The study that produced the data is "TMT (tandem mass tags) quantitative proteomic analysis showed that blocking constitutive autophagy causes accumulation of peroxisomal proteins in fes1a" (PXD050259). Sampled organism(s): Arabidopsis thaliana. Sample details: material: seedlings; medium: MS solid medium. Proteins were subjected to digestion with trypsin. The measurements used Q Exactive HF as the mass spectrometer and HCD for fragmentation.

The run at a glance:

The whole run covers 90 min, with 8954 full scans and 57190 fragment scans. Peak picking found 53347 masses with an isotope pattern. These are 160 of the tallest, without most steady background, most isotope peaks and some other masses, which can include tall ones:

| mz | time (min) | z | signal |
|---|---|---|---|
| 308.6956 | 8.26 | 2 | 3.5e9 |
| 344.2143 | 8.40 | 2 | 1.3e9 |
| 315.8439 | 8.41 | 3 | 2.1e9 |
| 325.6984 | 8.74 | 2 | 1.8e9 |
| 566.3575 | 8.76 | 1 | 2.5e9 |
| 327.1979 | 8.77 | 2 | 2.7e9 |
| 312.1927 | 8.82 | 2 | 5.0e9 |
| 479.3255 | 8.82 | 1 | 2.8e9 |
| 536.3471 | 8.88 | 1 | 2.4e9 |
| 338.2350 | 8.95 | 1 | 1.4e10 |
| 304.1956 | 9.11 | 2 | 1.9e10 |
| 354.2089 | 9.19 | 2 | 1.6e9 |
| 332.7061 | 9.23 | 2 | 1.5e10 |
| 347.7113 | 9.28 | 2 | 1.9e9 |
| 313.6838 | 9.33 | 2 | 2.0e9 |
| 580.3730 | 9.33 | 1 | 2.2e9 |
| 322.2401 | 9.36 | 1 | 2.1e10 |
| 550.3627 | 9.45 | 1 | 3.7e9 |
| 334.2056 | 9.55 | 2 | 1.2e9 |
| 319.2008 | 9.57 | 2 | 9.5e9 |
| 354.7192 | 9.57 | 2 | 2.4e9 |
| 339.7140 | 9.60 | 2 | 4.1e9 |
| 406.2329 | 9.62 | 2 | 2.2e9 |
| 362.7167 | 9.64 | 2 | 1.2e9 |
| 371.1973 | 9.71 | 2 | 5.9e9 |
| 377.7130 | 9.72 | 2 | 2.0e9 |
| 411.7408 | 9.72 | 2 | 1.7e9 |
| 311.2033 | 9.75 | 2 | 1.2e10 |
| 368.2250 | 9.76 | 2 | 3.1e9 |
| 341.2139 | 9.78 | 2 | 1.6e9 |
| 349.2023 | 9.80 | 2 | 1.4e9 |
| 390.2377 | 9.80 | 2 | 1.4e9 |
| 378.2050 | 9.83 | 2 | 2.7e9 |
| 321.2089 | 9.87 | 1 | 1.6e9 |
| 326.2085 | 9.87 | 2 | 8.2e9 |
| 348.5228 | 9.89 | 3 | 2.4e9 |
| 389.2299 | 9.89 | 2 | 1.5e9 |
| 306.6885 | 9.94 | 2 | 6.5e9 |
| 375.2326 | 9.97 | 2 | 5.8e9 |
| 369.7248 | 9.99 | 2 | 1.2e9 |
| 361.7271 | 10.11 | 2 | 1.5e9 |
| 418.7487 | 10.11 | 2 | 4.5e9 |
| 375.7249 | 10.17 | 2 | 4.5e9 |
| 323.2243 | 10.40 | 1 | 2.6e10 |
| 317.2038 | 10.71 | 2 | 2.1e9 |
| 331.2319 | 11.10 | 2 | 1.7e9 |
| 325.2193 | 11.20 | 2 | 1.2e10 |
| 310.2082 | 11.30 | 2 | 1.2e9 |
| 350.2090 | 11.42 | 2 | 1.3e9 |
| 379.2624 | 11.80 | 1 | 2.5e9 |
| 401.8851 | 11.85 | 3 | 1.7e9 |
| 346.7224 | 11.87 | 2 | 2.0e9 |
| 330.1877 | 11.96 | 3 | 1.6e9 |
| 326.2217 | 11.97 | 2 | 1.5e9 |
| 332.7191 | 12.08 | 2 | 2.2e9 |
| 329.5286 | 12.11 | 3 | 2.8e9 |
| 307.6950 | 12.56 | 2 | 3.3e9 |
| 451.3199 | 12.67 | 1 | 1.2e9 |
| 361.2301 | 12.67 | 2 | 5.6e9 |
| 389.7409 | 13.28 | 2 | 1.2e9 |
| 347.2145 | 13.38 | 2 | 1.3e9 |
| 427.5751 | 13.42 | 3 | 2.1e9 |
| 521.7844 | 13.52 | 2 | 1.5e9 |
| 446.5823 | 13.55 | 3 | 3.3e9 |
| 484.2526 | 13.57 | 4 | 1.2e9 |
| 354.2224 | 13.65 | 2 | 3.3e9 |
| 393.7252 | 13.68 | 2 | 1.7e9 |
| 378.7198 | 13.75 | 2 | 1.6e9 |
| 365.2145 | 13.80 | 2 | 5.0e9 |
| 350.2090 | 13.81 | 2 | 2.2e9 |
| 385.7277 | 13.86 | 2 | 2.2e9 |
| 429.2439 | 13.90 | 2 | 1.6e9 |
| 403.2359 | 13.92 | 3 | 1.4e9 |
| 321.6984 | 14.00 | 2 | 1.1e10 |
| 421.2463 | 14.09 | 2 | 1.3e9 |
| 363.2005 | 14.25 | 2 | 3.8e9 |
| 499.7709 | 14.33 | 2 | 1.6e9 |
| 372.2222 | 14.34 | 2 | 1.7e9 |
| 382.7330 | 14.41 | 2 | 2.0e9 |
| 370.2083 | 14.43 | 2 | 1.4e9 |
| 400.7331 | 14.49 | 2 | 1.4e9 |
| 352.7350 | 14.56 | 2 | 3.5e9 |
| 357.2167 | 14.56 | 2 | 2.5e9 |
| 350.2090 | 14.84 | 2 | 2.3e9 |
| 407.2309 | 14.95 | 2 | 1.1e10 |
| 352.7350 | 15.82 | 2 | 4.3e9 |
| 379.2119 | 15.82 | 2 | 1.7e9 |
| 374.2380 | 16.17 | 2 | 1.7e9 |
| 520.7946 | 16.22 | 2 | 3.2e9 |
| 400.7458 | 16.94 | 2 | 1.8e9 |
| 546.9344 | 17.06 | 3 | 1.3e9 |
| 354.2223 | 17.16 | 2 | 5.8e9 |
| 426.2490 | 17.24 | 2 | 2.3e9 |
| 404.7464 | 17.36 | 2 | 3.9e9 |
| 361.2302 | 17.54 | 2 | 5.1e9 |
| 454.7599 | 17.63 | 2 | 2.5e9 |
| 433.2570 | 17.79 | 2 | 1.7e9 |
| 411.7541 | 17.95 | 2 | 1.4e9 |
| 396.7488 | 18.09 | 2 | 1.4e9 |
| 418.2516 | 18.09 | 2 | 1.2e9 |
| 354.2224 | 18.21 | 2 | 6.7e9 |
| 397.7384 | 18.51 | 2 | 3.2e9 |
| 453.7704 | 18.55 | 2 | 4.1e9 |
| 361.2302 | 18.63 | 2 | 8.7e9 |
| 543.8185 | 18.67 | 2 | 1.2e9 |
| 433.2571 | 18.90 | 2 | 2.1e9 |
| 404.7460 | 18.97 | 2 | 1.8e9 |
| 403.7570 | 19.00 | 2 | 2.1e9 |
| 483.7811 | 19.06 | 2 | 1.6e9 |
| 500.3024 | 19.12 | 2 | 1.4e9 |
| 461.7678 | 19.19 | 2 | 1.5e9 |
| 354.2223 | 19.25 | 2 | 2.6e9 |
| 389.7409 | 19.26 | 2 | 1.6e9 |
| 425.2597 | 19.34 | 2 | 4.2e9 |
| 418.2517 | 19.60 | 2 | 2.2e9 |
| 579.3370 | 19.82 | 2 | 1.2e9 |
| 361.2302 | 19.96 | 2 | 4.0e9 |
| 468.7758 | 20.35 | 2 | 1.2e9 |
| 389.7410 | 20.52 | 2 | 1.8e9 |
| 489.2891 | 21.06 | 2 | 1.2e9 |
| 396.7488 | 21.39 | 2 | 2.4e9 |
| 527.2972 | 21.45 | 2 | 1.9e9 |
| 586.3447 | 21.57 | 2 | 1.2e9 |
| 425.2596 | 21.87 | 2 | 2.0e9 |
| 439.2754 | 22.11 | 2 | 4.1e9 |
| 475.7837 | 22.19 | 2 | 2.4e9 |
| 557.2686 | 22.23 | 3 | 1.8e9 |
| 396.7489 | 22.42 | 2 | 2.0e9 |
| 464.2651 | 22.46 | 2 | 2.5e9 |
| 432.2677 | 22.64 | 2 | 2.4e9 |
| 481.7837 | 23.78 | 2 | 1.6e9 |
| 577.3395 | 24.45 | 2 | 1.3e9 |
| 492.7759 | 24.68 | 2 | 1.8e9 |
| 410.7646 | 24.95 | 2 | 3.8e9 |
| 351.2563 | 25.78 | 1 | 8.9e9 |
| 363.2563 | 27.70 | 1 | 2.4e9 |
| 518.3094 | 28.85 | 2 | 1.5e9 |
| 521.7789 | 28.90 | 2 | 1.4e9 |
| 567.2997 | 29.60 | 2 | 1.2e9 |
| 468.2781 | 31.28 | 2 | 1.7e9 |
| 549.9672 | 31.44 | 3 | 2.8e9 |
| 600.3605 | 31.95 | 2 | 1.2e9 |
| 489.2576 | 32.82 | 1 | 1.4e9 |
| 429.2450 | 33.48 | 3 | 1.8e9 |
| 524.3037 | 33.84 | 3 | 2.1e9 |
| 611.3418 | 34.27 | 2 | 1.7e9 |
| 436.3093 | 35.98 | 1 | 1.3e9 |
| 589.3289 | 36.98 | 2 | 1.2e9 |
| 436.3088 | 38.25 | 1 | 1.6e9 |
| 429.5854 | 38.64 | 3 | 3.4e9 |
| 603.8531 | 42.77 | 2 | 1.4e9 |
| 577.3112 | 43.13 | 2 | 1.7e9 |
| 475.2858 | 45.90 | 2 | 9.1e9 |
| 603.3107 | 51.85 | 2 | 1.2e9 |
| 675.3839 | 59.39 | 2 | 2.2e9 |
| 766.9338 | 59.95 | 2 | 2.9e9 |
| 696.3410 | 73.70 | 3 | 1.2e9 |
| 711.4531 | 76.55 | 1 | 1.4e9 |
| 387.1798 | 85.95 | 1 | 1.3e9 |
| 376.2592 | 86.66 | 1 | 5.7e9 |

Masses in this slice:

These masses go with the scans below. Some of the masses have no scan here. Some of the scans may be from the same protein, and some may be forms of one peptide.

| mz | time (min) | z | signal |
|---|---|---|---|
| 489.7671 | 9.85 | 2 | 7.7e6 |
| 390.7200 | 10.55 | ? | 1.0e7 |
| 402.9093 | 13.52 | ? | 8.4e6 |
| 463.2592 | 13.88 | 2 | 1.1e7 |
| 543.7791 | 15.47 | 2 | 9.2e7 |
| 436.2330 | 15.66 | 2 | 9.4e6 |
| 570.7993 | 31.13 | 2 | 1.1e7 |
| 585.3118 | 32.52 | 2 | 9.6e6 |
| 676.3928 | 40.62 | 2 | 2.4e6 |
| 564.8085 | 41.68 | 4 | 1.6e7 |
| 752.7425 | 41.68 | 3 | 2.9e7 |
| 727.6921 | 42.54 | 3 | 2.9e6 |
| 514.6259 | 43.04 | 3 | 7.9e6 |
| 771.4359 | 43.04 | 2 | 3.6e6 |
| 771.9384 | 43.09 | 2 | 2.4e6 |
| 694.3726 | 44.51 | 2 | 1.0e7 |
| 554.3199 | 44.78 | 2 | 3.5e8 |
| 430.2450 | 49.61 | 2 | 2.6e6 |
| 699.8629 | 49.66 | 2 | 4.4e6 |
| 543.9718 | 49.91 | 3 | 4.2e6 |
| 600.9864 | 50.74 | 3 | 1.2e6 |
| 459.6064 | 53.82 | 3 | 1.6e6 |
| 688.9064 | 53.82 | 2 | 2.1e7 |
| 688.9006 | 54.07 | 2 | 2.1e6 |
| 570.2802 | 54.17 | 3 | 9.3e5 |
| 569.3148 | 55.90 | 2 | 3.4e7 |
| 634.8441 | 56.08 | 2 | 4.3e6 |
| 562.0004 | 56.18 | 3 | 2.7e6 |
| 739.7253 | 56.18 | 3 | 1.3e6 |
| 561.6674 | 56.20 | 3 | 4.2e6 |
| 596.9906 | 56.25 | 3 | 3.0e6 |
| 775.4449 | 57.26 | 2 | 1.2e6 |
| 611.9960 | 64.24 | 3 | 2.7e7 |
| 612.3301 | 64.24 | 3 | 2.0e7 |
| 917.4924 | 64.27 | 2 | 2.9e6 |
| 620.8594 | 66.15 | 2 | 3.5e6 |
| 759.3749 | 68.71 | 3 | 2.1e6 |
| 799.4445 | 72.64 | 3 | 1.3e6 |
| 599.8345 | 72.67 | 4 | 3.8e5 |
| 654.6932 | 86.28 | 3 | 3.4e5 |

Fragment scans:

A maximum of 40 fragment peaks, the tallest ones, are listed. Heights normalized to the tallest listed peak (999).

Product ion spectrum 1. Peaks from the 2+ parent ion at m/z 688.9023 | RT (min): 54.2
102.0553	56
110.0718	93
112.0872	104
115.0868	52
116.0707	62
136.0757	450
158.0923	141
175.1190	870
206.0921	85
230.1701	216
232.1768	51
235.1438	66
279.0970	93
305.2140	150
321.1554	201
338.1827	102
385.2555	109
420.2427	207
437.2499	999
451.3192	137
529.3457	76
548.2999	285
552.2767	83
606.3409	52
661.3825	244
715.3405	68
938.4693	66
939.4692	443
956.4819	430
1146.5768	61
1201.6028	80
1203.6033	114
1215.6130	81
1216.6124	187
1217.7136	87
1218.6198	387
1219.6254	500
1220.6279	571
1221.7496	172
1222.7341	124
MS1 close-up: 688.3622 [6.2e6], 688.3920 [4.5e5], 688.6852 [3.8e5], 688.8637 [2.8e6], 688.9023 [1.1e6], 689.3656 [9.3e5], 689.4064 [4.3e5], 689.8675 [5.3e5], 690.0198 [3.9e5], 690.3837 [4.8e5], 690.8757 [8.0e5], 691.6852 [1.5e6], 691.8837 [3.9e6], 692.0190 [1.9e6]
Candidates: {"[TMTpro]-ATEIEVGVVR": "90%"}
Peak identities:
y_1 175.1190
whole tag 305.2140
y_1-NH3 158.0923
imm. R-NH3 112.0872
y_5 529.3457
imm. E 102.0553
b_3 606.3409
Further peaks fit a co-eluting peptide: [TMTpro]-DQIYDVYR, charge 2, m/z 688.36; its peaks: y_2 338.1827, y_3 437.2499, b_2 548.2999, y_4 552.2767, b_3 661.3825, y_5 715.3405, b_5 939.4692, y_7 956.4819, b_7 1201.6028

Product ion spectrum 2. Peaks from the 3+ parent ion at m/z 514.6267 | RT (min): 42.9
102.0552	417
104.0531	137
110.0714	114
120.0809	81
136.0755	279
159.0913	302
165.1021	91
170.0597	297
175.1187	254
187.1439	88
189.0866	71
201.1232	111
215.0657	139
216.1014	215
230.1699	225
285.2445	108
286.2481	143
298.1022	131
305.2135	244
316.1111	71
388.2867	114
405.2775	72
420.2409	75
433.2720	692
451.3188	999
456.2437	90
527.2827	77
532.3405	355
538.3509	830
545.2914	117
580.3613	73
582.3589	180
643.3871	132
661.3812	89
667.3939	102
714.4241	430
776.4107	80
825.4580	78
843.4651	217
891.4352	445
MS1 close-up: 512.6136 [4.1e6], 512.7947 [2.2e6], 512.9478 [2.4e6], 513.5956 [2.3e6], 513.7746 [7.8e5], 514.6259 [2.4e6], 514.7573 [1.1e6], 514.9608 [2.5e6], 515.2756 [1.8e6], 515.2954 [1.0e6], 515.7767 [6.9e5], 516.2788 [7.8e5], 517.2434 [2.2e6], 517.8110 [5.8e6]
Candidates: {"[TMTpro]-QVEDDISK[TMTpro]": "98%"}
Peak identities:
y_1 451.3188
y_2 538.3509
b_1 433.2720
b_5 891.4352
imm. E 102.0552
b_2 532.3405
whole tag 305.2135
internal IS 201.1232
b_3 661.3812
b_4 776.4107
a_1 405.2775

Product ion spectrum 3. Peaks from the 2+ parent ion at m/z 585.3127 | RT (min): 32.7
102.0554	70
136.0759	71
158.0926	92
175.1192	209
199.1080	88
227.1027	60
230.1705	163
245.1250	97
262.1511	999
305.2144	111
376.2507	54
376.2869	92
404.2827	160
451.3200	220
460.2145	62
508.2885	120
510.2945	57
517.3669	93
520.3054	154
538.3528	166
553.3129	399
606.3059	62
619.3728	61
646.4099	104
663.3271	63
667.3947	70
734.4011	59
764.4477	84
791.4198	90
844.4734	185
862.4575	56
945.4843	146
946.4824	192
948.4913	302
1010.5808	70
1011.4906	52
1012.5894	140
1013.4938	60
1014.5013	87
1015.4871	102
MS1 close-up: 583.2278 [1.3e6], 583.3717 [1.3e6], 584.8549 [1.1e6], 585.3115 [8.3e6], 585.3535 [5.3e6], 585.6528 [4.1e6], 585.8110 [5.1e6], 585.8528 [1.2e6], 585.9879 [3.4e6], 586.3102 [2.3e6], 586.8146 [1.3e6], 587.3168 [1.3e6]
Candidates: {"[TMTpro]-VLEM[Oxidation]DSR": "75%"}
Peak identities:
y_2 262.1511
precursor-CH4SO^2+ 553.3129
y_1 175.1192
b_5-CH4SO 844.4734
b_1 404.2827
whole tag 305.2144
b_3 646.4099
y_2-NH3 245.1250
b_2 517.3669
y_1-NH3 158.0926
a_1 376.2869
imm. E 102.0554
y_4-CH4SO 460.2145

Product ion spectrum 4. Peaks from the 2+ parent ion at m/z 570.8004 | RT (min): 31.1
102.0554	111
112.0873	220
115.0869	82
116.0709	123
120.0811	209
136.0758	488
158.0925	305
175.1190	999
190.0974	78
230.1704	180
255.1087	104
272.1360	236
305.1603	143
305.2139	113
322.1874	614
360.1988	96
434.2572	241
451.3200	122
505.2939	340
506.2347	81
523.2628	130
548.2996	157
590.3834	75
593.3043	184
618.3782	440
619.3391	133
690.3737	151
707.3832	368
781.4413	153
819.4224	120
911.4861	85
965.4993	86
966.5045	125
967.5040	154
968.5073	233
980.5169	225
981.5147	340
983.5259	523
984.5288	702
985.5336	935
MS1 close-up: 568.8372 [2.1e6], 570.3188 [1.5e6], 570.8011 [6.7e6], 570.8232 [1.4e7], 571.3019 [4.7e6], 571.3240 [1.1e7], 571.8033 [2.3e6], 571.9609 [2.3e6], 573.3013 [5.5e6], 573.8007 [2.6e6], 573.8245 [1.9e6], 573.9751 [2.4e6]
Candidates: {"[TMTpro]-NEAAEFR": "99%"}
Peak identities:
y_1 175.1190
y_2 322.1874
y_1-NH3 158.0925
imm. R-NH3 112.0873
imm. F 120.0811
y_5 593.3043
b_2 548.2996
b_4 690.3737
y_2-NH3 305.1603
b_3 619.3391
b_5 819.4224
whole tag 305.2139
imm. E 102.0554
Further peaks fit a co-eluting peptide: [TMTpro]-EAIYANR, charge 2, m/z 570.82; its peaks: y_3 360.1988, b_2 505.2939, y_4 523.2628, b_3 618.3782, y_6 707.3832, b_4 781.4413

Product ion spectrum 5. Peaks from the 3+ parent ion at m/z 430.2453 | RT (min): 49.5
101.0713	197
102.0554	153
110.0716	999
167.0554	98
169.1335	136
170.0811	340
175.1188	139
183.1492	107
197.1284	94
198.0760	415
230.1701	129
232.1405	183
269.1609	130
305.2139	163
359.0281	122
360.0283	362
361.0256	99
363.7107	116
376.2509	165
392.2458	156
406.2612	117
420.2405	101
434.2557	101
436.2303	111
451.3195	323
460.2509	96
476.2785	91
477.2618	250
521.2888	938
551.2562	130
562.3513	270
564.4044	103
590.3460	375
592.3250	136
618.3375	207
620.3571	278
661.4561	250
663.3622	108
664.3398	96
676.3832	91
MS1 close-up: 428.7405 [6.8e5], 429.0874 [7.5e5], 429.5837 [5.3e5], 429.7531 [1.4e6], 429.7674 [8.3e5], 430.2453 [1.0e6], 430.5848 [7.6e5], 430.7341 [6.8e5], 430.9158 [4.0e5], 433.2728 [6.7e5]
Candidates: no confident match

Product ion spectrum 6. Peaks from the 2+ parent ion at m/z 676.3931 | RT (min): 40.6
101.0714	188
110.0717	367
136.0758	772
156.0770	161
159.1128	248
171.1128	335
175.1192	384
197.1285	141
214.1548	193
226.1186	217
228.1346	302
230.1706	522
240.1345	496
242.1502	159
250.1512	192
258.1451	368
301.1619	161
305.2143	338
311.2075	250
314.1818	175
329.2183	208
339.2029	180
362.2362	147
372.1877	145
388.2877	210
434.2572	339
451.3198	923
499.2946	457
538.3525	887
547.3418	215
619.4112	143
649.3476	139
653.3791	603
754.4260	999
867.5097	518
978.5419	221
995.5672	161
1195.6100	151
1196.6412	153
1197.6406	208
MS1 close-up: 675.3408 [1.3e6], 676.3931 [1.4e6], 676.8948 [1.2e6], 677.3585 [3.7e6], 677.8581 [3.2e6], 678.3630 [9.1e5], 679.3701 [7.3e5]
Candidates: {"IGSVQLTDSK[TMTpro]": "99%"}
Peak identities:
y_4 754.4260
y_1 451.3198
y_2 538.3525
y_3 653.3791
y_5 867.5097
b_3-H2O 240.1345
b_3 258.1451
y_5^2+ 434.2572
whole tag 305.2143
b_2 171.1128
internal VQ 228.1346
y_6-NH3 978.5419
internal QL-CO 214.1548
imm. Q 101.0714
b_4-H2O 339.2029
y_6 995.5672
internal QL 242.1502
internal GSVQ 372.1877

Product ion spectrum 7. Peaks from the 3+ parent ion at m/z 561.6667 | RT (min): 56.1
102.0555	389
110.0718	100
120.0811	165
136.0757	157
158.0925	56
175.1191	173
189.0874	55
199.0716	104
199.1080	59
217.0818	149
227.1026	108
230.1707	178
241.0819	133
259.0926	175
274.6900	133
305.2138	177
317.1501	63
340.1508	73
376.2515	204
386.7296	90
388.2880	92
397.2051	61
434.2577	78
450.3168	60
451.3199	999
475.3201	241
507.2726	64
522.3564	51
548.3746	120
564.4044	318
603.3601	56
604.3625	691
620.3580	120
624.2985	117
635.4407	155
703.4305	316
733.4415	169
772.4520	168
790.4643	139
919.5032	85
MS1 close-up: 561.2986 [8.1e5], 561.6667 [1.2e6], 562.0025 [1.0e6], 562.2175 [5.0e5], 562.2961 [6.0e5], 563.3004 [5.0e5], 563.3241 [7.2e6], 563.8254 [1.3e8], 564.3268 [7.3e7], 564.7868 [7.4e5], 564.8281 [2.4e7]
Candidates: {"[TMTpro]-AVEVSEEAIK[TMTpro]": "99%"}
Peak identities:
y_1 451.3199
b_3 604.3625
imm. E 102.0555
y_2 564.4044
b_4 703.4305
b_2 475.3201
b_1 376.2515
whole tag 305.2138
internal EE 259.0926
b_5-H2O 772.4520
y_3 635.4407
internal SE 217.0818
b_5 790.4643
internal EE-H2O 241.0819
internal SE-H2O 199.0716
b_6 919.5032
internal SE-CO 189.0874

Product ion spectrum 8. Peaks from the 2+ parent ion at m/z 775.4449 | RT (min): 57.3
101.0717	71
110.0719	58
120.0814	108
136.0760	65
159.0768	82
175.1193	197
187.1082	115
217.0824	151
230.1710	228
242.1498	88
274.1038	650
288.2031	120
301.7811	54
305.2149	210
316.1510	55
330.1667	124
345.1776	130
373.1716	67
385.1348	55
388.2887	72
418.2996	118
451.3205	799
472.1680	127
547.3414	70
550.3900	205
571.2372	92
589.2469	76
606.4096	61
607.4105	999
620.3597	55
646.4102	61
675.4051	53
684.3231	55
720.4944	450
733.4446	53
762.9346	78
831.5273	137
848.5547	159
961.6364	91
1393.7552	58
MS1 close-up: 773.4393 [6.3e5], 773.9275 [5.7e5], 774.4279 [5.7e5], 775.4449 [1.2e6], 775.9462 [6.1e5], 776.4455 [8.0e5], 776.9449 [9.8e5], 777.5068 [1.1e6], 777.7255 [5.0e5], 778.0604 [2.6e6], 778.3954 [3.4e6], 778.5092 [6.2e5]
Candidates: {"TGDVSELQIGVK[TMTpro]": "99%"}
Peak identities:
y_3 607.4105
y_1 451.3205
b_3 274.1038
y_4 720.4944
whole tag 305.2149
y_2 550.3900
y_5 848.5547
internal SE 217.0824
y_5-NH3 831.5273
a_4 345.1776
internal SEL 330.1667
internal VS 187.1082
b_6-H2O 571.2372
y_6 961.6364
internal LQ 242.1498
b_2 159.0768
b_6 589.2469
imm. Q 101.0717
b_4 373.1716
internal VSE 316.1510
b_7-H2O 684.3231

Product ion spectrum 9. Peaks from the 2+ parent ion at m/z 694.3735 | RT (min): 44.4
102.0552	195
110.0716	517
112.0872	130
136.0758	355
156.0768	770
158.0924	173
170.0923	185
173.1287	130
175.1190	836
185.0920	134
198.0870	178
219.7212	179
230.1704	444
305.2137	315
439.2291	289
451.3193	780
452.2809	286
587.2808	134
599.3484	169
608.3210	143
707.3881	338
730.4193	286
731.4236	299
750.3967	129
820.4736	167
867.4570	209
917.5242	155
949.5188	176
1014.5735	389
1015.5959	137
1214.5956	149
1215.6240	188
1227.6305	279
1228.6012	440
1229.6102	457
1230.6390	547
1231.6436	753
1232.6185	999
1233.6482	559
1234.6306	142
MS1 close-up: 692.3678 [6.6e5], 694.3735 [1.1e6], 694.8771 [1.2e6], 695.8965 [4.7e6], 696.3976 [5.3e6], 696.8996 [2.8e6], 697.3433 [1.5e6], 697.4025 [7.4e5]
Candidates: {"[TMTpro]-SESVIETYR": "99%"}
Peak identities:
y_1 175.1190
imm. Y 136.0758
b_4 707.3881
whole tag 305.2137
y_3 439.2291
y_7 867.4570
imm. E 102.0552
b_6 949.5188
y_1-NH3 158.0924
b_5 820.4736
b_3 608.3210
imm. R-NH3 112.0872

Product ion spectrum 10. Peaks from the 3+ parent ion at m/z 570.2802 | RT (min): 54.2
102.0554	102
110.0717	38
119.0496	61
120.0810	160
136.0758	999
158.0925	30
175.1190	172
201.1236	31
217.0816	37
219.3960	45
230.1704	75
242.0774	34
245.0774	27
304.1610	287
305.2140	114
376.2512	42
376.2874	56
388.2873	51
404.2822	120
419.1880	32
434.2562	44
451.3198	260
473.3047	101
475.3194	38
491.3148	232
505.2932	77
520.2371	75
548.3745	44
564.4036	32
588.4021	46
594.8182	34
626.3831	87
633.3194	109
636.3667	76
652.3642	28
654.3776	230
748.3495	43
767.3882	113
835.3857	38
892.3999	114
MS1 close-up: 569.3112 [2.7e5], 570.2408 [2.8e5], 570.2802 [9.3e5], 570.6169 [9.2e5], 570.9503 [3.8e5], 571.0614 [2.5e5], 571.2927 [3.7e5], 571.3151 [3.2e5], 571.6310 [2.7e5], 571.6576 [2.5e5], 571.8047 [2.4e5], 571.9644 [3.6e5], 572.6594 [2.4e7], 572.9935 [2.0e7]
Candidates: {"[TMTpro]-VSYYGSDLTDER": "90%"}
Peak identities:
imm. Y 136.0758
y_2 304.1610
b_2 491.3148
b_3 654.3776
y_1 175.1190
b_1 404.2822
y_8 892.3999
whole tag 305.2140
y_5 633.3194
imm. E 102.0554
b_2-H2O 473.3047
a_3 626.3831
b_3-H2O 636.3667
y_4 520.2371
a_1 376.2874
y_6 748.3495
y_7 835.3857
internal TD 217.0816
y_3 419.1880
y_1-NH3 158.0925
internal DE 245.0774

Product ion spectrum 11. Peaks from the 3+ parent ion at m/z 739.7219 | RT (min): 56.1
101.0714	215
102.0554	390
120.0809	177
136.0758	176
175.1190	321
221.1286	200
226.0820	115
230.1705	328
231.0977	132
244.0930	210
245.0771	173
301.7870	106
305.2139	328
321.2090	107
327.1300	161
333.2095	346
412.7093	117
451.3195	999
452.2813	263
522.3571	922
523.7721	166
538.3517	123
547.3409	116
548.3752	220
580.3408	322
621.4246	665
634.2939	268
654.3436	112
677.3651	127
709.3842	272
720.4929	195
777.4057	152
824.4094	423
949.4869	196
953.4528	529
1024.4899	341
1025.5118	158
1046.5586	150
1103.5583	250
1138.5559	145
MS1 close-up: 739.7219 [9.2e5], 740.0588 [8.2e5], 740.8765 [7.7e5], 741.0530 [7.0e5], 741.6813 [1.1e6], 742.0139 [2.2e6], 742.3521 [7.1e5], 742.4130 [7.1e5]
Candidates: {"[TMTpro]-FQEDEANETEVVAK[TMTpro]": "99%"}
Peak identities:
y_1 451.3195
y_2 522.3571
y_3 621.4246
b_5 953.4528
b_4 824.4094
imm. E 102.0554
b_6 1024.4899
whole tag 305.2139
b_2 580.3408
b_3 709.3842
b_1 452.2813
imm. Q 101.0714
internal NE 244.0930
y_4 720.4929
imm. F 120.0809
internal ED 245.0771
internal ET 231.0977
internal NE-H2O 226.0820

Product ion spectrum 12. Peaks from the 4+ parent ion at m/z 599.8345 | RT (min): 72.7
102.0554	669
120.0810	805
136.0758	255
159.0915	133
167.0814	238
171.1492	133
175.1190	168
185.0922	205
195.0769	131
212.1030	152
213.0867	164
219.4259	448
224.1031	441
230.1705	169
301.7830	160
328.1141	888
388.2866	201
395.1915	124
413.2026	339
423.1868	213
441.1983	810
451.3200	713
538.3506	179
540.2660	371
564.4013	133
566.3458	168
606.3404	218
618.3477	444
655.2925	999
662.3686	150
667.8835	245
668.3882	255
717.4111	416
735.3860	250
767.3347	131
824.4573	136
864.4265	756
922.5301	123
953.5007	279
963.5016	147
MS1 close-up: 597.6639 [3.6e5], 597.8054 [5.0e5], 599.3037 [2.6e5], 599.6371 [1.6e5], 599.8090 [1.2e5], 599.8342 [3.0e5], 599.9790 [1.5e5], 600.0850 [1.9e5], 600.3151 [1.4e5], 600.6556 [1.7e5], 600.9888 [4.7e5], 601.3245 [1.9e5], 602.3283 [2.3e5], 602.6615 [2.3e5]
Candidates: {"[TMTpro]-SVDEEVVVAEEGIREK[TMTpro]": "99%"}
Peak identities:
b_5 864.4265
y_1 451.3200
imm. E 102.0554
y_8^2+ 618.3477
y_10^2+ 717.4111
y_14^2+ 953.5007
y_9^2+ isotope 668.3882
b_4 735.3860
y_9^2+ 667.8835
b_3 606.3404
b_6 963.5016

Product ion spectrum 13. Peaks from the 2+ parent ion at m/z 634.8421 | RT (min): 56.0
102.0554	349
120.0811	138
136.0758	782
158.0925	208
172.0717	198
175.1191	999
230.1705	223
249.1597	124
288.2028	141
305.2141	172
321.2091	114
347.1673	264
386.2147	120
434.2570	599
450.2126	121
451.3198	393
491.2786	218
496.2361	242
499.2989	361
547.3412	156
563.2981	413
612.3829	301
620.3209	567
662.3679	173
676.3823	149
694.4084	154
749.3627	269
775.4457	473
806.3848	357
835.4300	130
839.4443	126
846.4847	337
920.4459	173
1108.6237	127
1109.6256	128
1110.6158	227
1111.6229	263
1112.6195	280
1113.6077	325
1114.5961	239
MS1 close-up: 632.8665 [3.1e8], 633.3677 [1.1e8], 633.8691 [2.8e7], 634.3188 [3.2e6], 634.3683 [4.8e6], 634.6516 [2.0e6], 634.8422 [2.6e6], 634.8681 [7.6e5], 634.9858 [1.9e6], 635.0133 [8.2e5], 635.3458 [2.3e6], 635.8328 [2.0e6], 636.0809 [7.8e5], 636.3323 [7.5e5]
Candidates: {"[TMTpro]-ELFVEGDR": "99%"}
Peak identities:
y_1 175.1191
b_1 434.2570
imm. E 102.0554
y_3 347.1673
y_1-NH3 158.0925
whole tag 305.2141
b_2 547.3412
b_3 694.4084
imm. F 120.0811
y_7 835.4300
Further peaks fit a co-eluting peptide: [TMTpro]-EGEEGNAAYILM[Oxidation]QR, charge 3, m/z 634.32; its peaks: y_3 450.2126, b_2 491.2786, y_4 563.2981, b_3 620.3209, y_5 676.3823, b_4 749.3627, b_5 806.3848, y_6 839.4443

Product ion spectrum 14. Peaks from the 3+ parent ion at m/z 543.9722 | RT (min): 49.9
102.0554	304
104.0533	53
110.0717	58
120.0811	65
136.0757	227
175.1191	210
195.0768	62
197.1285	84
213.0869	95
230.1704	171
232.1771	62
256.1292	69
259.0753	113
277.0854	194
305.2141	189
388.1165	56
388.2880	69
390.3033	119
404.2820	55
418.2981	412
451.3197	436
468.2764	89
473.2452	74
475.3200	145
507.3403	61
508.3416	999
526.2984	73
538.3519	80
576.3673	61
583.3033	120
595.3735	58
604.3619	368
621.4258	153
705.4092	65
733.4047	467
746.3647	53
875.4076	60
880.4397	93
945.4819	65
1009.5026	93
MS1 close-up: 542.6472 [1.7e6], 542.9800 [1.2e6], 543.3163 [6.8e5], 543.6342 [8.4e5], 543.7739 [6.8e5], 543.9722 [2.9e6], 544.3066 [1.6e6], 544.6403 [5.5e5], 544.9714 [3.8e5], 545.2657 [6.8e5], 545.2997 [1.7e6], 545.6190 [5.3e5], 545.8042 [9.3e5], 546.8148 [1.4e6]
Candidates: {"[TMTpro]-IGEEM[Oxidation]EIGK[TMTpro]": "99%"}
Peak identities:
y_2 508.3416
b_4 733.4047
y_1 451.3197
b_1 418.2981
b_3 604.3619
imm. E 102.0554
internal EM[Oxidation] 277.0854
whole tag 305.2141
y_3 621.4258
b_2 475.3200
a_1 390.3033
internal EM[Oxidation]-H2O 259.0753
b_5 880.4397
a_4 705.4092
b_6-CH4SO 945.4819
a_3 576.3673
imm. M 104.0533

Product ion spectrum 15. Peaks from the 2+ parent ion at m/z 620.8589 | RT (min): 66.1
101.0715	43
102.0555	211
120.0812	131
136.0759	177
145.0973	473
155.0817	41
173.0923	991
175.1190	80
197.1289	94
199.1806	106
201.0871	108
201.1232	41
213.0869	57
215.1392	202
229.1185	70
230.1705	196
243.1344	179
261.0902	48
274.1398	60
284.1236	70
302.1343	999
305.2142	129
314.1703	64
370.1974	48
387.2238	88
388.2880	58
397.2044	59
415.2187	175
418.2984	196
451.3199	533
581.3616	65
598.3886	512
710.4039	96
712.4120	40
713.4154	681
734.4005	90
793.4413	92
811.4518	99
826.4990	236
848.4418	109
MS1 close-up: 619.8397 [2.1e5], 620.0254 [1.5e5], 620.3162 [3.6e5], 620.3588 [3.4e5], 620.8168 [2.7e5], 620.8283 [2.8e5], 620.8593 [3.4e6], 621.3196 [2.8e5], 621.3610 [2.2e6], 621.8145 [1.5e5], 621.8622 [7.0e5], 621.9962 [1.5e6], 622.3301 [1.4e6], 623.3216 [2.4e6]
Candidates: {"TAELIDFK[TMTpro]": "99%"}
Peak identities:
b_3 302.1343
b_2 173.0923
y_3 713.4154
y_1 451.3199
y_2 598.3886
a_2 145.0973
y_4 826.4990
imm. E 102.0555
internal EL-CO 215.1392
internal EL 243.1344
b_4 415.2187
imm. F 120.0812
whole tag 305.2142
internal AE 201.0871
a_4 387.2238
internal ID 229.1185
b_3-H2O 284.1236
y_2-NH3 581.3616
internal AEL 314.1703
a_3 274.1398
b_4-H2O 397.2044
internal ID-CO 201.1232
b_2-H2O 155.0817

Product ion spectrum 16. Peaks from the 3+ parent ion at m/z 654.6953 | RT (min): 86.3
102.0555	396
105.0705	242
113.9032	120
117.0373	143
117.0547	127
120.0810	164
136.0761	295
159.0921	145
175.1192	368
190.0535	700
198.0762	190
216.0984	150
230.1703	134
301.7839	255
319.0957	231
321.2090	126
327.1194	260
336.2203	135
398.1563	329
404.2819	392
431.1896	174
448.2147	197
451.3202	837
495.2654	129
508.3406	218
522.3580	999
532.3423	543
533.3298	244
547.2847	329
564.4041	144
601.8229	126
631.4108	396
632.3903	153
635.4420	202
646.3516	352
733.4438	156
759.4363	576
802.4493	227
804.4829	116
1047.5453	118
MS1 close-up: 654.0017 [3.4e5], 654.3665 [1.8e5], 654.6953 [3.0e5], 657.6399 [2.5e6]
Candidates: unidentified

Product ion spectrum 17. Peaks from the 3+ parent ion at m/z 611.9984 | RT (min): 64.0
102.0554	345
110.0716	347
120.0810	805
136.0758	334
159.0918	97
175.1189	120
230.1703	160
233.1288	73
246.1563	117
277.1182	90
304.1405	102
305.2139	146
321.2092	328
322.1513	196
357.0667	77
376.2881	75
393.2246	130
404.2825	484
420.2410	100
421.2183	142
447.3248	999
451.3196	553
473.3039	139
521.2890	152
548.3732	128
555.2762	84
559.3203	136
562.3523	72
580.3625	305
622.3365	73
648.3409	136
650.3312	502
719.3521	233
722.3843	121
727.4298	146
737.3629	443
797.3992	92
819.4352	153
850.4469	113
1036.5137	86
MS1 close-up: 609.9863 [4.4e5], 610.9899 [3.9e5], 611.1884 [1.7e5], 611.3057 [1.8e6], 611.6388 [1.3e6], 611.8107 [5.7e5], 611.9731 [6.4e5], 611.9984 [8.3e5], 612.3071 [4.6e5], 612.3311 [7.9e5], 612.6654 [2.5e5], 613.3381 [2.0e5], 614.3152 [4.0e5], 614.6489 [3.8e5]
Candidates: {"[TMTpro]-SEESIEGAFEK[TMTpro]": "99%"}
Peak identities:
imm. F 120.0810
y_1 451.3196
b_3 650.3312
b_4 737.3629
imm. E 102.0554
y_2 580.3625
b_4-H2O 719.3521
b_2 521.2890
y_3 727.4298
whole tag 305.2139
y_9-H2O^2+ 648.3409
b_5 850.4469
internal FE 277.1182
b_7 1036.5137
a_3 622.3365
y_2-H2O 562.3523

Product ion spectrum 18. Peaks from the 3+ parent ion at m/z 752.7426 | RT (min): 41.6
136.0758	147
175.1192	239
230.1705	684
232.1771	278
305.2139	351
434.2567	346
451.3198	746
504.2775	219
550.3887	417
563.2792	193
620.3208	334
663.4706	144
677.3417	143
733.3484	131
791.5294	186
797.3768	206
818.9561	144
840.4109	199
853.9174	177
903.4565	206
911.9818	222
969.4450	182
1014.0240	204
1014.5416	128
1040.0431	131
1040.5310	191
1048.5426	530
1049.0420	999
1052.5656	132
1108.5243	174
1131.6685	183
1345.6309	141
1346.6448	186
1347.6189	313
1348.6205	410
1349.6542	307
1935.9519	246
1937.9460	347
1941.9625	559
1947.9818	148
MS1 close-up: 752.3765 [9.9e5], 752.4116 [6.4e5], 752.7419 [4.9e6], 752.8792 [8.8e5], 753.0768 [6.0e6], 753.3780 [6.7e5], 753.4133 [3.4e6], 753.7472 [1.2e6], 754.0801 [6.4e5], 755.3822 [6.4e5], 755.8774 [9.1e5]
Candidates: {"[TMTpro]-EGEGYERPNEGAIVK[TMTpro]": "99%"}
Peak identities:
y_1 451.3198
y_2 550.3887
whole tag 305.2139
b_1 434.2567
b_3 620.3208
y_14^2+ 911.9818
b_14^2+ 903.4565
b_12^2+ 797.3768
b_5 840.4109
b_7^2+ 563.2792
y_5 791.5294
y_8 1131.6685
b_6 969.4450
b_13^2+ 853.9174
b_7-NH3 1108.5243
imm. Y 136.0758
y_12^2+ 818.9561
y_3 663.4706
b_4 677.3417
b_10^2+ 733.3484

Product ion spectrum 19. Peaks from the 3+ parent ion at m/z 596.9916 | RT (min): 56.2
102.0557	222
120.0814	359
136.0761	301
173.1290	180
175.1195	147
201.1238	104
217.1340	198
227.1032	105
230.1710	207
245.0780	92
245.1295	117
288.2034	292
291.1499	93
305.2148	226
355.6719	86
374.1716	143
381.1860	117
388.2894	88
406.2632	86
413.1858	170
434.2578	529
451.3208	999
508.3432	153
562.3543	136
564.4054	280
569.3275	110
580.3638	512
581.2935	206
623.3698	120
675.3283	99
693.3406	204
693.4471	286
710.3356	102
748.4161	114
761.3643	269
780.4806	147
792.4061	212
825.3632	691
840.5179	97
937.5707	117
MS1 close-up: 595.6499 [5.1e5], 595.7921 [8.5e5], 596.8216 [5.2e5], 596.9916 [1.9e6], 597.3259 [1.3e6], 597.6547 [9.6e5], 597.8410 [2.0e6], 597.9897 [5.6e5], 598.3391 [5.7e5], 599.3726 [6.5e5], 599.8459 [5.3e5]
Candidates: {"[TMTpro]-EM[Oxidation]EDIASLEK[TMTpro]": "99%"}
Peak identities:
y_1 451.3208
b_4 825.3632
b_1 434.2578
y_2 580.3638
y_3 693.4471
b_4-CH4SO 761.3643
whole tag 305.2148
imm. E 102.0557
b_2 581.2935
internal SL-CO 173.1290
y_4 780.4806
y_2-H2O 562.3543
internal SL 201.1238
b_3 710.3356
internal ED 245.0780
a_1 406.2632

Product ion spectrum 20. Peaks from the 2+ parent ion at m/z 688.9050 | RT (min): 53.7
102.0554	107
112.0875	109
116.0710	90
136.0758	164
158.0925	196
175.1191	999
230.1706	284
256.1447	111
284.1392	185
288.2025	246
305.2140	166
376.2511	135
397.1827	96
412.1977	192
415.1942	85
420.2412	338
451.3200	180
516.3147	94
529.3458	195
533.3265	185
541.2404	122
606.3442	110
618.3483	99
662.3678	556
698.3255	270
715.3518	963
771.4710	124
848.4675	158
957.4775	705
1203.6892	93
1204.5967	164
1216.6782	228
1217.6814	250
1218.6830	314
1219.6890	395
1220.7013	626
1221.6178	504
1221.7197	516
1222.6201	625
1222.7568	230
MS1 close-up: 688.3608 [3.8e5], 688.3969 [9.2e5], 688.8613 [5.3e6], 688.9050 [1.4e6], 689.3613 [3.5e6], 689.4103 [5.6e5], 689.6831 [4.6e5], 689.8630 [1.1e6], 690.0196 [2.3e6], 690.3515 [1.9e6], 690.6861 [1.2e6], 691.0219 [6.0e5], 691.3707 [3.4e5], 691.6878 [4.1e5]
Same precursor as scan 1. The peaks in common include that scan's b_3, y_1 and y_5.
Candidates: {"[TMTpro]-ATEIEVGVVR": "90%"}
Peak identities:
y_1 175.1191
y_1-NH3 158.0925
y_5 529.3458
whole tag 305.2140
b_5 848.4675
b_1 376.2511
y_7 771.4710
b_3 606.3442
imm. R-NH3 112.0875
imm. E 102.0554

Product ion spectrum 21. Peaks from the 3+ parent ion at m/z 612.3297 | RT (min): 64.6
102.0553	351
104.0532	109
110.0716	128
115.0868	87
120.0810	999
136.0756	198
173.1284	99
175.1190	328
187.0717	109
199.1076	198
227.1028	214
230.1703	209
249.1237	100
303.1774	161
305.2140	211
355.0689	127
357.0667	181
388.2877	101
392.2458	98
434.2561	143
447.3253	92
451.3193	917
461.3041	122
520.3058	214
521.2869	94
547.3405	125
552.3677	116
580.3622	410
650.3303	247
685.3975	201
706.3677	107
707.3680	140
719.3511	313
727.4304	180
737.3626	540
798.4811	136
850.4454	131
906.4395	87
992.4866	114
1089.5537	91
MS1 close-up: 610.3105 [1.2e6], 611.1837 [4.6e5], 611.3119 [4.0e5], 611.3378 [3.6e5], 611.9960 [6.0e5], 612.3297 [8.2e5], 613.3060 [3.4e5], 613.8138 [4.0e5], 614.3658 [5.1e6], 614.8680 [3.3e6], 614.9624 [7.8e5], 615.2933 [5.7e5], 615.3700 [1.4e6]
Candidates: {"[TMTpro]-SEESIEGAFEK[TMTpro] via the M+1 peak": "99%"}
Peak identities:
imm. F 120.0810
y_1 451.3193
b_4 737.3626
y_2 580.3622
imm. E 102.0553
b_4-H2O 719.3511
b_3 650.3303
whole tag 305.2140
y_3 727.4304
b_5 850.4454
internal EG 187.0717
b_1 392.2458
b_2 521.2869

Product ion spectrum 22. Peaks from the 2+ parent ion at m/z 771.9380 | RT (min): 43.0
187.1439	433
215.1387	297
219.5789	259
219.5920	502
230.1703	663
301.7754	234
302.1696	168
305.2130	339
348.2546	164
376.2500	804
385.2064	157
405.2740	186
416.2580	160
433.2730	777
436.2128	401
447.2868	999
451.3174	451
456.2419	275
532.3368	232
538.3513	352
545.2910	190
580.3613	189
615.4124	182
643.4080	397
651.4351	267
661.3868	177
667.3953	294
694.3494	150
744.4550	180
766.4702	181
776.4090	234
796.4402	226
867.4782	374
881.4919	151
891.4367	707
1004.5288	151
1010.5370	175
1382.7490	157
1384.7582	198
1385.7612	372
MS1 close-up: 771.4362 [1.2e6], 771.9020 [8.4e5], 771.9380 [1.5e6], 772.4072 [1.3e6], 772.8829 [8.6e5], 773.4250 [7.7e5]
Candidates: {"[TMTpro]-QVEDDISK[TMTpro] via the M+1 peak": "99%"}
Peak identities:
b_1 433.2730
b_5 891.4367
y_1 451.3174
y_2 538.3513
whole tag 305.2130
y_3 651.4351
b_4 776.4090
b_2 532.3368
a_1 405.2740
y_4 766.4702
b_3 661.3868
y_6 1010.5370
b_6 1004.5288
y_5 881.4919

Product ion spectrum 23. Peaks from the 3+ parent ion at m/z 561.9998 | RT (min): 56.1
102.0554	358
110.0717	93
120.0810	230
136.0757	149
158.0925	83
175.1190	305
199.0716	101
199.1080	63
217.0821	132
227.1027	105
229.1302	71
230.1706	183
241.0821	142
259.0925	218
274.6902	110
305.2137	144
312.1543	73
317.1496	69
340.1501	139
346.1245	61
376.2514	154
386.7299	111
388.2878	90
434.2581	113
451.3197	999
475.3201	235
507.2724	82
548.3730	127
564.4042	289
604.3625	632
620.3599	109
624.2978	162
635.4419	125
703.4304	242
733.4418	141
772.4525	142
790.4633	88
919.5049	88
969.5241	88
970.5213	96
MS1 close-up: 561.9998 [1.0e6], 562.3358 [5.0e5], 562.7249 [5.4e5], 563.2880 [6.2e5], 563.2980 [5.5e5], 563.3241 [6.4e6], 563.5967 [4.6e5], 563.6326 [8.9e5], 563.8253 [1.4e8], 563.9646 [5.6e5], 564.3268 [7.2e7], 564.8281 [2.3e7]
Candidates: {"[TMTpro]-AVEVSEEAIK[TMTpro] via the M+1 peak": "99%"}
Peak identities:
y_1 451.3197
b_3 604.3625
imm. E 102.0554
y_2 564.4042
b_4 703.4304
b_2 475.3201
internal EE 259.0925
b_1 376.2514
whole tag 305.2137
internal EE-H2O 241.0821
b_5-H2O 772.4525
internal SE 217.0821
y_3 635.4419
internal SE-H2O 199.0716
b_6 919.5049
b_5 790.4633
internal SEE 346.1245

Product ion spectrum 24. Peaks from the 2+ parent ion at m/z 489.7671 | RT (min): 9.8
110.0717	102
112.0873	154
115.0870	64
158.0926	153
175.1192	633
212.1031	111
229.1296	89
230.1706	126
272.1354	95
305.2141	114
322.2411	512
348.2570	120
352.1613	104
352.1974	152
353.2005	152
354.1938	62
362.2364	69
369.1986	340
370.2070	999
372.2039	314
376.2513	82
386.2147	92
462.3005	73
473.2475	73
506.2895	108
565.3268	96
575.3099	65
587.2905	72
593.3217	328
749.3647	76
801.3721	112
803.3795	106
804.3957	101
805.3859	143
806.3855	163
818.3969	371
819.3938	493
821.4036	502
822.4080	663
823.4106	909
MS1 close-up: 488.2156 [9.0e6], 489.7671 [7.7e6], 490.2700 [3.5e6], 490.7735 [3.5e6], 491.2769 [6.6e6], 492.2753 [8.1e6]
Candidates: {"[TMTpro]-SGGSPNR": "98%"}
Peak identities:
y_1 175.1192
b_4 593.3217
imm. R-NH3 112.0873
y_1-NH3 158.0926
whole tag 305.2141
b_3 506.2895
a_4 565.3268
y_2-NH3 272.1354
y_3 386.2147
y_4 473.2475
y_6 587.2905
b_4-H2O 575.3099

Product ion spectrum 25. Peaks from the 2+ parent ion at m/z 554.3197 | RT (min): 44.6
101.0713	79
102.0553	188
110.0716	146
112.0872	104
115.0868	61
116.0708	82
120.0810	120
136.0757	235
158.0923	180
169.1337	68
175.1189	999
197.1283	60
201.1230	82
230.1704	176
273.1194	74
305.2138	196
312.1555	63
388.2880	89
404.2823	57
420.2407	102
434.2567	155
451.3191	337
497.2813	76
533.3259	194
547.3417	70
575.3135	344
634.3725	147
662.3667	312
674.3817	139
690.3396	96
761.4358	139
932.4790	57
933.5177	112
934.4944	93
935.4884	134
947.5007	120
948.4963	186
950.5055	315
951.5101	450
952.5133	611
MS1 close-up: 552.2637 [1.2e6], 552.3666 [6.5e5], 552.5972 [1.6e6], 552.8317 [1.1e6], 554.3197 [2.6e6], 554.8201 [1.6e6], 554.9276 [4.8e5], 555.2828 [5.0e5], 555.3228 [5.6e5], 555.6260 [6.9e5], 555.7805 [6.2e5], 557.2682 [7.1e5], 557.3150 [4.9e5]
Candidates: {"[TMTpro]-ELSLADR": "90%"}
Peak identities:
y_1 175.1189
whole tag 305.2138
imm. E 102.0553
y_1-NH3 158.0923
b_1 434.2567
b_3 634.3725
y_6 674.3817
b_6 933.5177
imm. R-NH3 112.0872
y_2-NH3 273.1194
b_2 547.3417

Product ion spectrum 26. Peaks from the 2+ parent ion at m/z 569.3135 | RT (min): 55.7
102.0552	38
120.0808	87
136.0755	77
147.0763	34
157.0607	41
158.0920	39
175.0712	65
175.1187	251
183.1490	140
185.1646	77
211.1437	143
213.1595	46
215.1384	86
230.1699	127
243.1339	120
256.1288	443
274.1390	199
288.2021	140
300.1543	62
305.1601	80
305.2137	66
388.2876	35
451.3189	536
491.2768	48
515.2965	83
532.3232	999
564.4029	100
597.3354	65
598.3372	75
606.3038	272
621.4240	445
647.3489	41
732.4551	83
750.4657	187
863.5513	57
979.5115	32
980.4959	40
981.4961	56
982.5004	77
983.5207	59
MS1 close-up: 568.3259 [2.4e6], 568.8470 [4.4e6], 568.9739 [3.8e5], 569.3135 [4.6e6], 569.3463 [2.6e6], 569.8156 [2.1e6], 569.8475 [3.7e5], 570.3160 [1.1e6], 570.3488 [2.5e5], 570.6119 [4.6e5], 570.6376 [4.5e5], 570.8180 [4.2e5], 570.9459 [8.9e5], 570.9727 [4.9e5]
Candidates: {"[TMTpro]-ADDPLFR": "85%"}
Peak identities:
y_4 532.3232
b_3 606.3038
y_1 175.1187
imm. F 120.0808
y_4-NH3 515.2965
y_2-NH3 305.1601
whole tag 305.2137
b_2 491.2768
y_5 647.3489
y_1-NH3 158.0920

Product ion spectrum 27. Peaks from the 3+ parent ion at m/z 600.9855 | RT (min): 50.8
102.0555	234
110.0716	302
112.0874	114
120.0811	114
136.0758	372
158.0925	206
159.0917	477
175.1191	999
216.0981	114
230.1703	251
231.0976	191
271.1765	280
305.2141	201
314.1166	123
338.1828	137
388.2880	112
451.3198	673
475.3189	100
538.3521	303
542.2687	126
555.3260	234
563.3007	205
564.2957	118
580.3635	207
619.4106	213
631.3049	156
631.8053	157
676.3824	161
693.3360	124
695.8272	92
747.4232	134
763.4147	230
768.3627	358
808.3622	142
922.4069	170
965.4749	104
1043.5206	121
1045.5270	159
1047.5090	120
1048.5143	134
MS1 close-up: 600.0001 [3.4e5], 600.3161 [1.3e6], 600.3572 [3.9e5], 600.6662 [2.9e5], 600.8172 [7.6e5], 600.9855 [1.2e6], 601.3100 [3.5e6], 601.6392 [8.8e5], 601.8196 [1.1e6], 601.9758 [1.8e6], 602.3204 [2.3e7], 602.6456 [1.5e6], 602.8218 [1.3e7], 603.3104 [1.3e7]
Candidates: {"[TMTpro]-DGSEDNLDLSK[TMTpro]": "99%"}
Peak identities:
y_1 451.3198
y_2 538.3521
imm. E 102.0555
whole tag 305.2141
b_6 922.4069
b_5 808.3622
b_4 693.3360
b_3 564.2957

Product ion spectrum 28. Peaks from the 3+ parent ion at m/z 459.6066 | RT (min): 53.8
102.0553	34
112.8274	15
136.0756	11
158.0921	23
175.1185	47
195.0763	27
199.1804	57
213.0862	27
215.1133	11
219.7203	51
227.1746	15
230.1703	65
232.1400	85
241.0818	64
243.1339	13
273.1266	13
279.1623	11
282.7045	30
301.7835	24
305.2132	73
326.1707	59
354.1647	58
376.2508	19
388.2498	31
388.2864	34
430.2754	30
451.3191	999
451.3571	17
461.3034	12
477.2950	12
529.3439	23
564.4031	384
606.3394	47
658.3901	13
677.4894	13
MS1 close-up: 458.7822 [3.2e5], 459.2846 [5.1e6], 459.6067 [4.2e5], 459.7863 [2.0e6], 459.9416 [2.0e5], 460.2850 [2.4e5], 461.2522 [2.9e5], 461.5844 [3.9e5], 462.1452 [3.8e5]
The same neutral mass as scan 20, at another charge and at about the same time. Recurring here: that scan's b_1, b_3, y_1 and y_5.
Candidates: {"[TMTpro]-ATEIEVGVVR": "90%"}
Peak identities:
whole tag 305.2132
b_3 606.3394
y_1 175.1185
imm. E 102.0553
y_4 430.2754
y_5 529.3439
y_1-NH3 158.0921
b_1 376.2508
y_6 658.3901
b_2 477.2950

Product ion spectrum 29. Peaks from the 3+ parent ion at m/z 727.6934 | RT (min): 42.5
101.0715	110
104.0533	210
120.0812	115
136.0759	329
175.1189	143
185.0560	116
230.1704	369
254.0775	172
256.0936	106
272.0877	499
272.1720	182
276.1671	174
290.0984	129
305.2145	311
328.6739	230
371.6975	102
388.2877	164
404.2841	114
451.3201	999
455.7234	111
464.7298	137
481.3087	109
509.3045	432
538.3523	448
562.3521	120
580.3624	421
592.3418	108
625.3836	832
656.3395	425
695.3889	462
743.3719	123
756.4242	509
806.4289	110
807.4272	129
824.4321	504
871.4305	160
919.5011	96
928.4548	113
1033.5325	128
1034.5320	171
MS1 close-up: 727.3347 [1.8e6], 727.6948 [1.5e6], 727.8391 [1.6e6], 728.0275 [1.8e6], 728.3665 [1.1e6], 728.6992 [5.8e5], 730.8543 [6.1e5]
Candidates: {"[TMTpro]-GFM[Oxidation]SQGSEGGVEDEK[TMTpro]": "99%"}
Peak identities:
y_1 451.3201
y_4 824.4321
y_3 695.3889
b_2 509.3045
b_3 656.3395
y_2 580.3624
whole tag 305.2145
imm. M 104.0533
b_5 871.4305
b_5-CH4SO 807.4272
b_4 743.3719
y_2-H2O 562.3521
imm. F 120.0812
b_6 928.4548
y_4-H2O 806.4289
imm. Q 101.0715
a_2 481.3087
b_3-CH4SO 592.3418

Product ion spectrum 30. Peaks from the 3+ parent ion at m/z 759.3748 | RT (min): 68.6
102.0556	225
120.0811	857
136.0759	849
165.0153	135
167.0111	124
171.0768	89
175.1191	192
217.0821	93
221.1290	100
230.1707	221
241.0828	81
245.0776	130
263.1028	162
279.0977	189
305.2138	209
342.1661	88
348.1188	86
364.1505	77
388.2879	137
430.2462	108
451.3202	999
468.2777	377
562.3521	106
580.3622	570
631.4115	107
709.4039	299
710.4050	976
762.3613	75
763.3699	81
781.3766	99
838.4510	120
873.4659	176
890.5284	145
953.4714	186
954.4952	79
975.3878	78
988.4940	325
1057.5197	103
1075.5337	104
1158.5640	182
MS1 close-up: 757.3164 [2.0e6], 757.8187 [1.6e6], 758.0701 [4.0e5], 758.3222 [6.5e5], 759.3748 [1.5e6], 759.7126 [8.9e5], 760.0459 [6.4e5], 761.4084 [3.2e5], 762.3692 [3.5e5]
Candidates: {"[TMTpro]-YIEYDSTFDEEEK[TMTpro]": "99%"}
Peak identities:
y_1 451.3202
b_3 710.4050
imm. F 120.0811
imm. Y 136.0759
y_2 580.3622
b_1 468.2777
b_5 988.4940
y_3 709.4039
imm. E 102.0556
whole tag 305.2138
internal YD 279.0977
y_5 953.4714
b_7-H2O 1158.5640
b_4 873.4659
internal FD 263.1028
internal DE 245.0776
y_4 838.4510
y_2-H2O 562.3521
b_6 1075.5337
b_6-H2O 1057.5197
internal DE-CO 217.0821
internal TFD 364.1505

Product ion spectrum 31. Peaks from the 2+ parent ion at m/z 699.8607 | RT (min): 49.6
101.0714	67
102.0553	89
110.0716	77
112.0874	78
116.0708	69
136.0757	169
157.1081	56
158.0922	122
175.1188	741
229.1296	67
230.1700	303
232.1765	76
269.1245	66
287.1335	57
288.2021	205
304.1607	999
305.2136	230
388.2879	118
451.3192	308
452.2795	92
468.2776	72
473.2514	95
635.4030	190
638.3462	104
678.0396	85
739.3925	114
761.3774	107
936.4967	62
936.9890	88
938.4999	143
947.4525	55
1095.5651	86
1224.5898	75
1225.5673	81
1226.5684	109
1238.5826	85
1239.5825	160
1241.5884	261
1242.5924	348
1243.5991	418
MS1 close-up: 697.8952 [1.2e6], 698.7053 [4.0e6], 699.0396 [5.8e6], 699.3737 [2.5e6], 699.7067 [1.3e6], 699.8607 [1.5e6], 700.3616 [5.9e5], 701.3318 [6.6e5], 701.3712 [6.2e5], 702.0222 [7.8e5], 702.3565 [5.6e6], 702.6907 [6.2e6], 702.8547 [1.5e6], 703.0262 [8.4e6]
Candidates: {"[TMTpro]-FGETLQDER": "99%"}
Peak identities:
y_2 304.1607
y_1 175.1188
whole tag 305.2136
y_1-NH3 158.0922
b_4 739.3925
y_6 761.3774
b_3 638.3462
b_1 452.2795
imm. E 102.0553
b_7 1095.5651
imm. R-NH3 112.0874
imm. Q 101.0714
y_2-NH3 287.1335
y_1-H2O 157.1081

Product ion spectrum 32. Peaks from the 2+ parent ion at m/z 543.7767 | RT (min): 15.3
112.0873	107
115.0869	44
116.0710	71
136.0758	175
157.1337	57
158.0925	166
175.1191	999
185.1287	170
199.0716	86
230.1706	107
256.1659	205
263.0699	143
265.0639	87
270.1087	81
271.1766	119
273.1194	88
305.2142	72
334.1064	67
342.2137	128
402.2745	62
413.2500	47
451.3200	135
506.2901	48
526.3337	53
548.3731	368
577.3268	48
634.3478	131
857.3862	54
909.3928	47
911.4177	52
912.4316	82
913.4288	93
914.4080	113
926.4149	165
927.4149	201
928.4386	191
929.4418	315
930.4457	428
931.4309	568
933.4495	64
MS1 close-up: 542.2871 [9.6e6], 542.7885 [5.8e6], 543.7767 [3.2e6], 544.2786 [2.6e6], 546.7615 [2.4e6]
Candidates: {"[TMTpro]-GSGAGYDR": "99%"}
Peak identities:
y_1 175.1191
imm. Y 136.0758
y_1-NH3 158.0925
b_5 634.3478
imm. R-NH3 112.0873
b_7 isotope 913.4288
y_2-NH3 273.1194
b_7 912.4316
whole tag 305.2142
b_4 577.3268
b_3 506.2901

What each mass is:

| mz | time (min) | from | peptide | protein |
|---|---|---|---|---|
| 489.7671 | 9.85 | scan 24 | [TMTpro]-SGGSPNR | BSD domain-containing protein (A0A178W020) |
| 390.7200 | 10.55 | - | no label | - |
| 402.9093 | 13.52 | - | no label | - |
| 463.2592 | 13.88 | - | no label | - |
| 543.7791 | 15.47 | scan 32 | [TMTpro]-GSGAGYDR | PAA2 (or a close relative) |
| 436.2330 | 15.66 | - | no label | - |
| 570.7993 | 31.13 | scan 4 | [TMTpro]-NEAAEFR | PAA2 |
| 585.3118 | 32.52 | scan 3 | [TMTpro]-VLEM[Oxidation]DSR (uncertain) | peptidylprolyl isomerase (A0A7G2FII8), if the peptide is right |
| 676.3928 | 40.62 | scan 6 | IGSVQLTDSK[TMTpro] | CGS1 |
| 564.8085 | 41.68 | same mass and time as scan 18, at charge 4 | [TMTpro]-EGEGYERPNEGAIVK[TMTpro] | peptidylprolyl isomerase (A0A7G2FII8) |
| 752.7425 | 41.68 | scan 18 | [TMTpro]-EGEGYERPNEGAIVK[TMTpro] | peptidylprolyl isomerase (A0A7G2FII8) |
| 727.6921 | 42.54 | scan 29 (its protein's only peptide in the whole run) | [TMTpro]-GFM[Oxidation]SQGSEGGVEDEK[TMTpro] | Transmembrane protein (A0A5S9X0K8) (rests on one peptide) |
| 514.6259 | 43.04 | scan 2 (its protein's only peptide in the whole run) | [TMTpro]-QVEDDISK[TMTpro] | OTU5 (rests on one peptide) |
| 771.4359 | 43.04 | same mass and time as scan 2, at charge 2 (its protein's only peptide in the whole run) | [TMTpro]-QVEDDISK[TMTpro] | OTU5 (rests on one peptide) |
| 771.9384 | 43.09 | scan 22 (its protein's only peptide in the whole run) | [TMTpro]-QVEDDISK[TMTpro] via the M+1 peak | OTU5 (rests on one peptide) |
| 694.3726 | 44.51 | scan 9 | [TMTpro]-SESVIETYR | BSD domain-containing protein (A0A178W020) |
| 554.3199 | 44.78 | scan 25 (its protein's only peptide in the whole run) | [TMTpro]-ELSLADR | ACO1 (or a close relative) (rests on one peptide) |
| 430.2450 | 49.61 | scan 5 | no label | - |
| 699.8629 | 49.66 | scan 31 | [TMTpro]-FGETLQDER | ARC5 |
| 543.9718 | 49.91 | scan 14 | [TMTpro]-IGEEM[Oxidation]EIGK[TMTpro] | peptidylprolyl isomerase (A0A7G2FII8) |
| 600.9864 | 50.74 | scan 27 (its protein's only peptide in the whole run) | [TMTpro]-DGSEDNLDLSK[TMTpro] | At1g75680 (rests on one peptide) |
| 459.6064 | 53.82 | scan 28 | [TMTpro]-ATEIEVGVVR | PAA2 (or a close relative) |
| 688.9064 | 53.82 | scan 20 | [TMTpro]-ATEIEVGVVR | PAA2 (or a close relative) |
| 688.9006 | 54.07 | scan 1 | [TMTpro]-ATEIEVGVVR | PAA2 (or a close relative) |
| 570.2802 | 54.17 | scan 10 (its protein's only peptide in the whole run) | [TMTpro]-VSYYGSDLTDER | Pollen Ole e 1 allergen and extensin family protein (A0A654F5M4) (rests on one peptide) |
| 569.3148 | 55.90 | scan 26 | [TMTpro]-ADDPLFR | PAA2 |
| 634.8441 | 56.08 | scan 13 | [TMTpro]-ELFVEGDR | At3g13150 |
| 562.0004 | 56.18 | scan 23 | [TMTpro]-AVEVSEEAIK[TMTpro] via the M+1 peak | At3g13150 |
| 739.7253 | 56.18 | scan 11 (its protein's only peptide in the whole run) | [TMTpro]-FQEDEANETEVVAK[TMTpro] | B'GAMMA (rests on one peptide) |
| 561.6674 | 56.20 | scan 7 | [TMTpro]-AVEVSEEAIK[TMTpro] | At3g13150 |
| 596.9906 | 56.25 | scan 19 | [TMTpro]-EM[Oxidation]EDIASLEK[TMTpro] | ARC5 |
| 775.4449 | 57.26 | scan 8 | TGDVSELQIGVK[TMTpro] | peptidylprolyl isomerase (A0A7G2FII8) |
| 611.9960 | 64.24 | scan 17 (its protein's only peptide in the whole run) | [TMTpro]-SEESIEGAFEK[TMTpro] | CPP1 (rests on one peptide) |
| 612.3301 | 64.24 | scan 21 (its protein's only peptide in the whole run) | [TMTpro]-SEESIEGAFEK[TMTpro] via the M+1 peak | CPP1 (rests on one peptide) |
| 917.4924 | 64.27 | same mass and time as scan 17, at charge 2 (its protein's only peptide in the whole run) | [TMTpro]-SEESIEGAFEK[TMTpro] | CPP1 (rests on one peptide) |
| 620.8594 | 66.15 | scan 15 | TAELIDFK[TMTpro] | CGS1 |
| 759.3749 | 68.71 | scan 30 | [TMTpro]-YIEYDSTFDEEEK[TMTpro] | peptidylprolyl isomerase (A0A7G2FII8) |
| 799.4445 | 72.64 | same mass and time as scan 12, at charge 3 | [TMTpro]-SVDEEVVVAEEGIREK[TMTpro] | CGS1 |
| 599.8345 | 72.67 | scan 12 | [TMTpro]-SVDEEVVVAEEGIREK[TMTpro] | CGS1 |
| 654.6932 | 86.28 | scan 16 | no label | - |

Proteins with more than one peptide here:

- Scans 1, 4, 20, 26, 28 and 32: 4 peptides of Proteasome subunit alpha type-6-B (PAA2, O81147). These scans cover residues 4-11, 96-102 and 212-228 of its 246 residues. 2 of the peptides could also come from a close relative.
- Scans 6, 12 and 15: 3 peptides of Cystathionine gamma-synthase 1, chloroplastic (CGS1, P55217). These scans cover residues 143-168 and 210-217 of its 563 residues.
- Scans 7, 13 and 23: 2 peptides of Pentatricopeptide repeat-containing protein At3g13150 (At3g13150, Q9LK58). These scans cover residues 242-249 and 352-361 of its 551 residues.
- Scans 8, 14, 18 and 30: 4 peptides of peptidylprolyl isomerase (AT9943_LOCUS21644, A0A7G2FII8). These scans cover residues 28-39, 442-450, 689-703 and 839-851 of its 978 residues. Scan 3 may belong here too.
- Scans 9 and 24: 2 peptides of BSD domain-containing protein (At1g03350, A0A178W020). These scans cover residues 62-70 and 431-437 of its 470 residues.
- Scans 19 and 31: 2 peptides of Dynamin-like protein ARC5 (ARC5, Q84N64). These scans cover residues 298-307 and 405-413 of its 777 residues.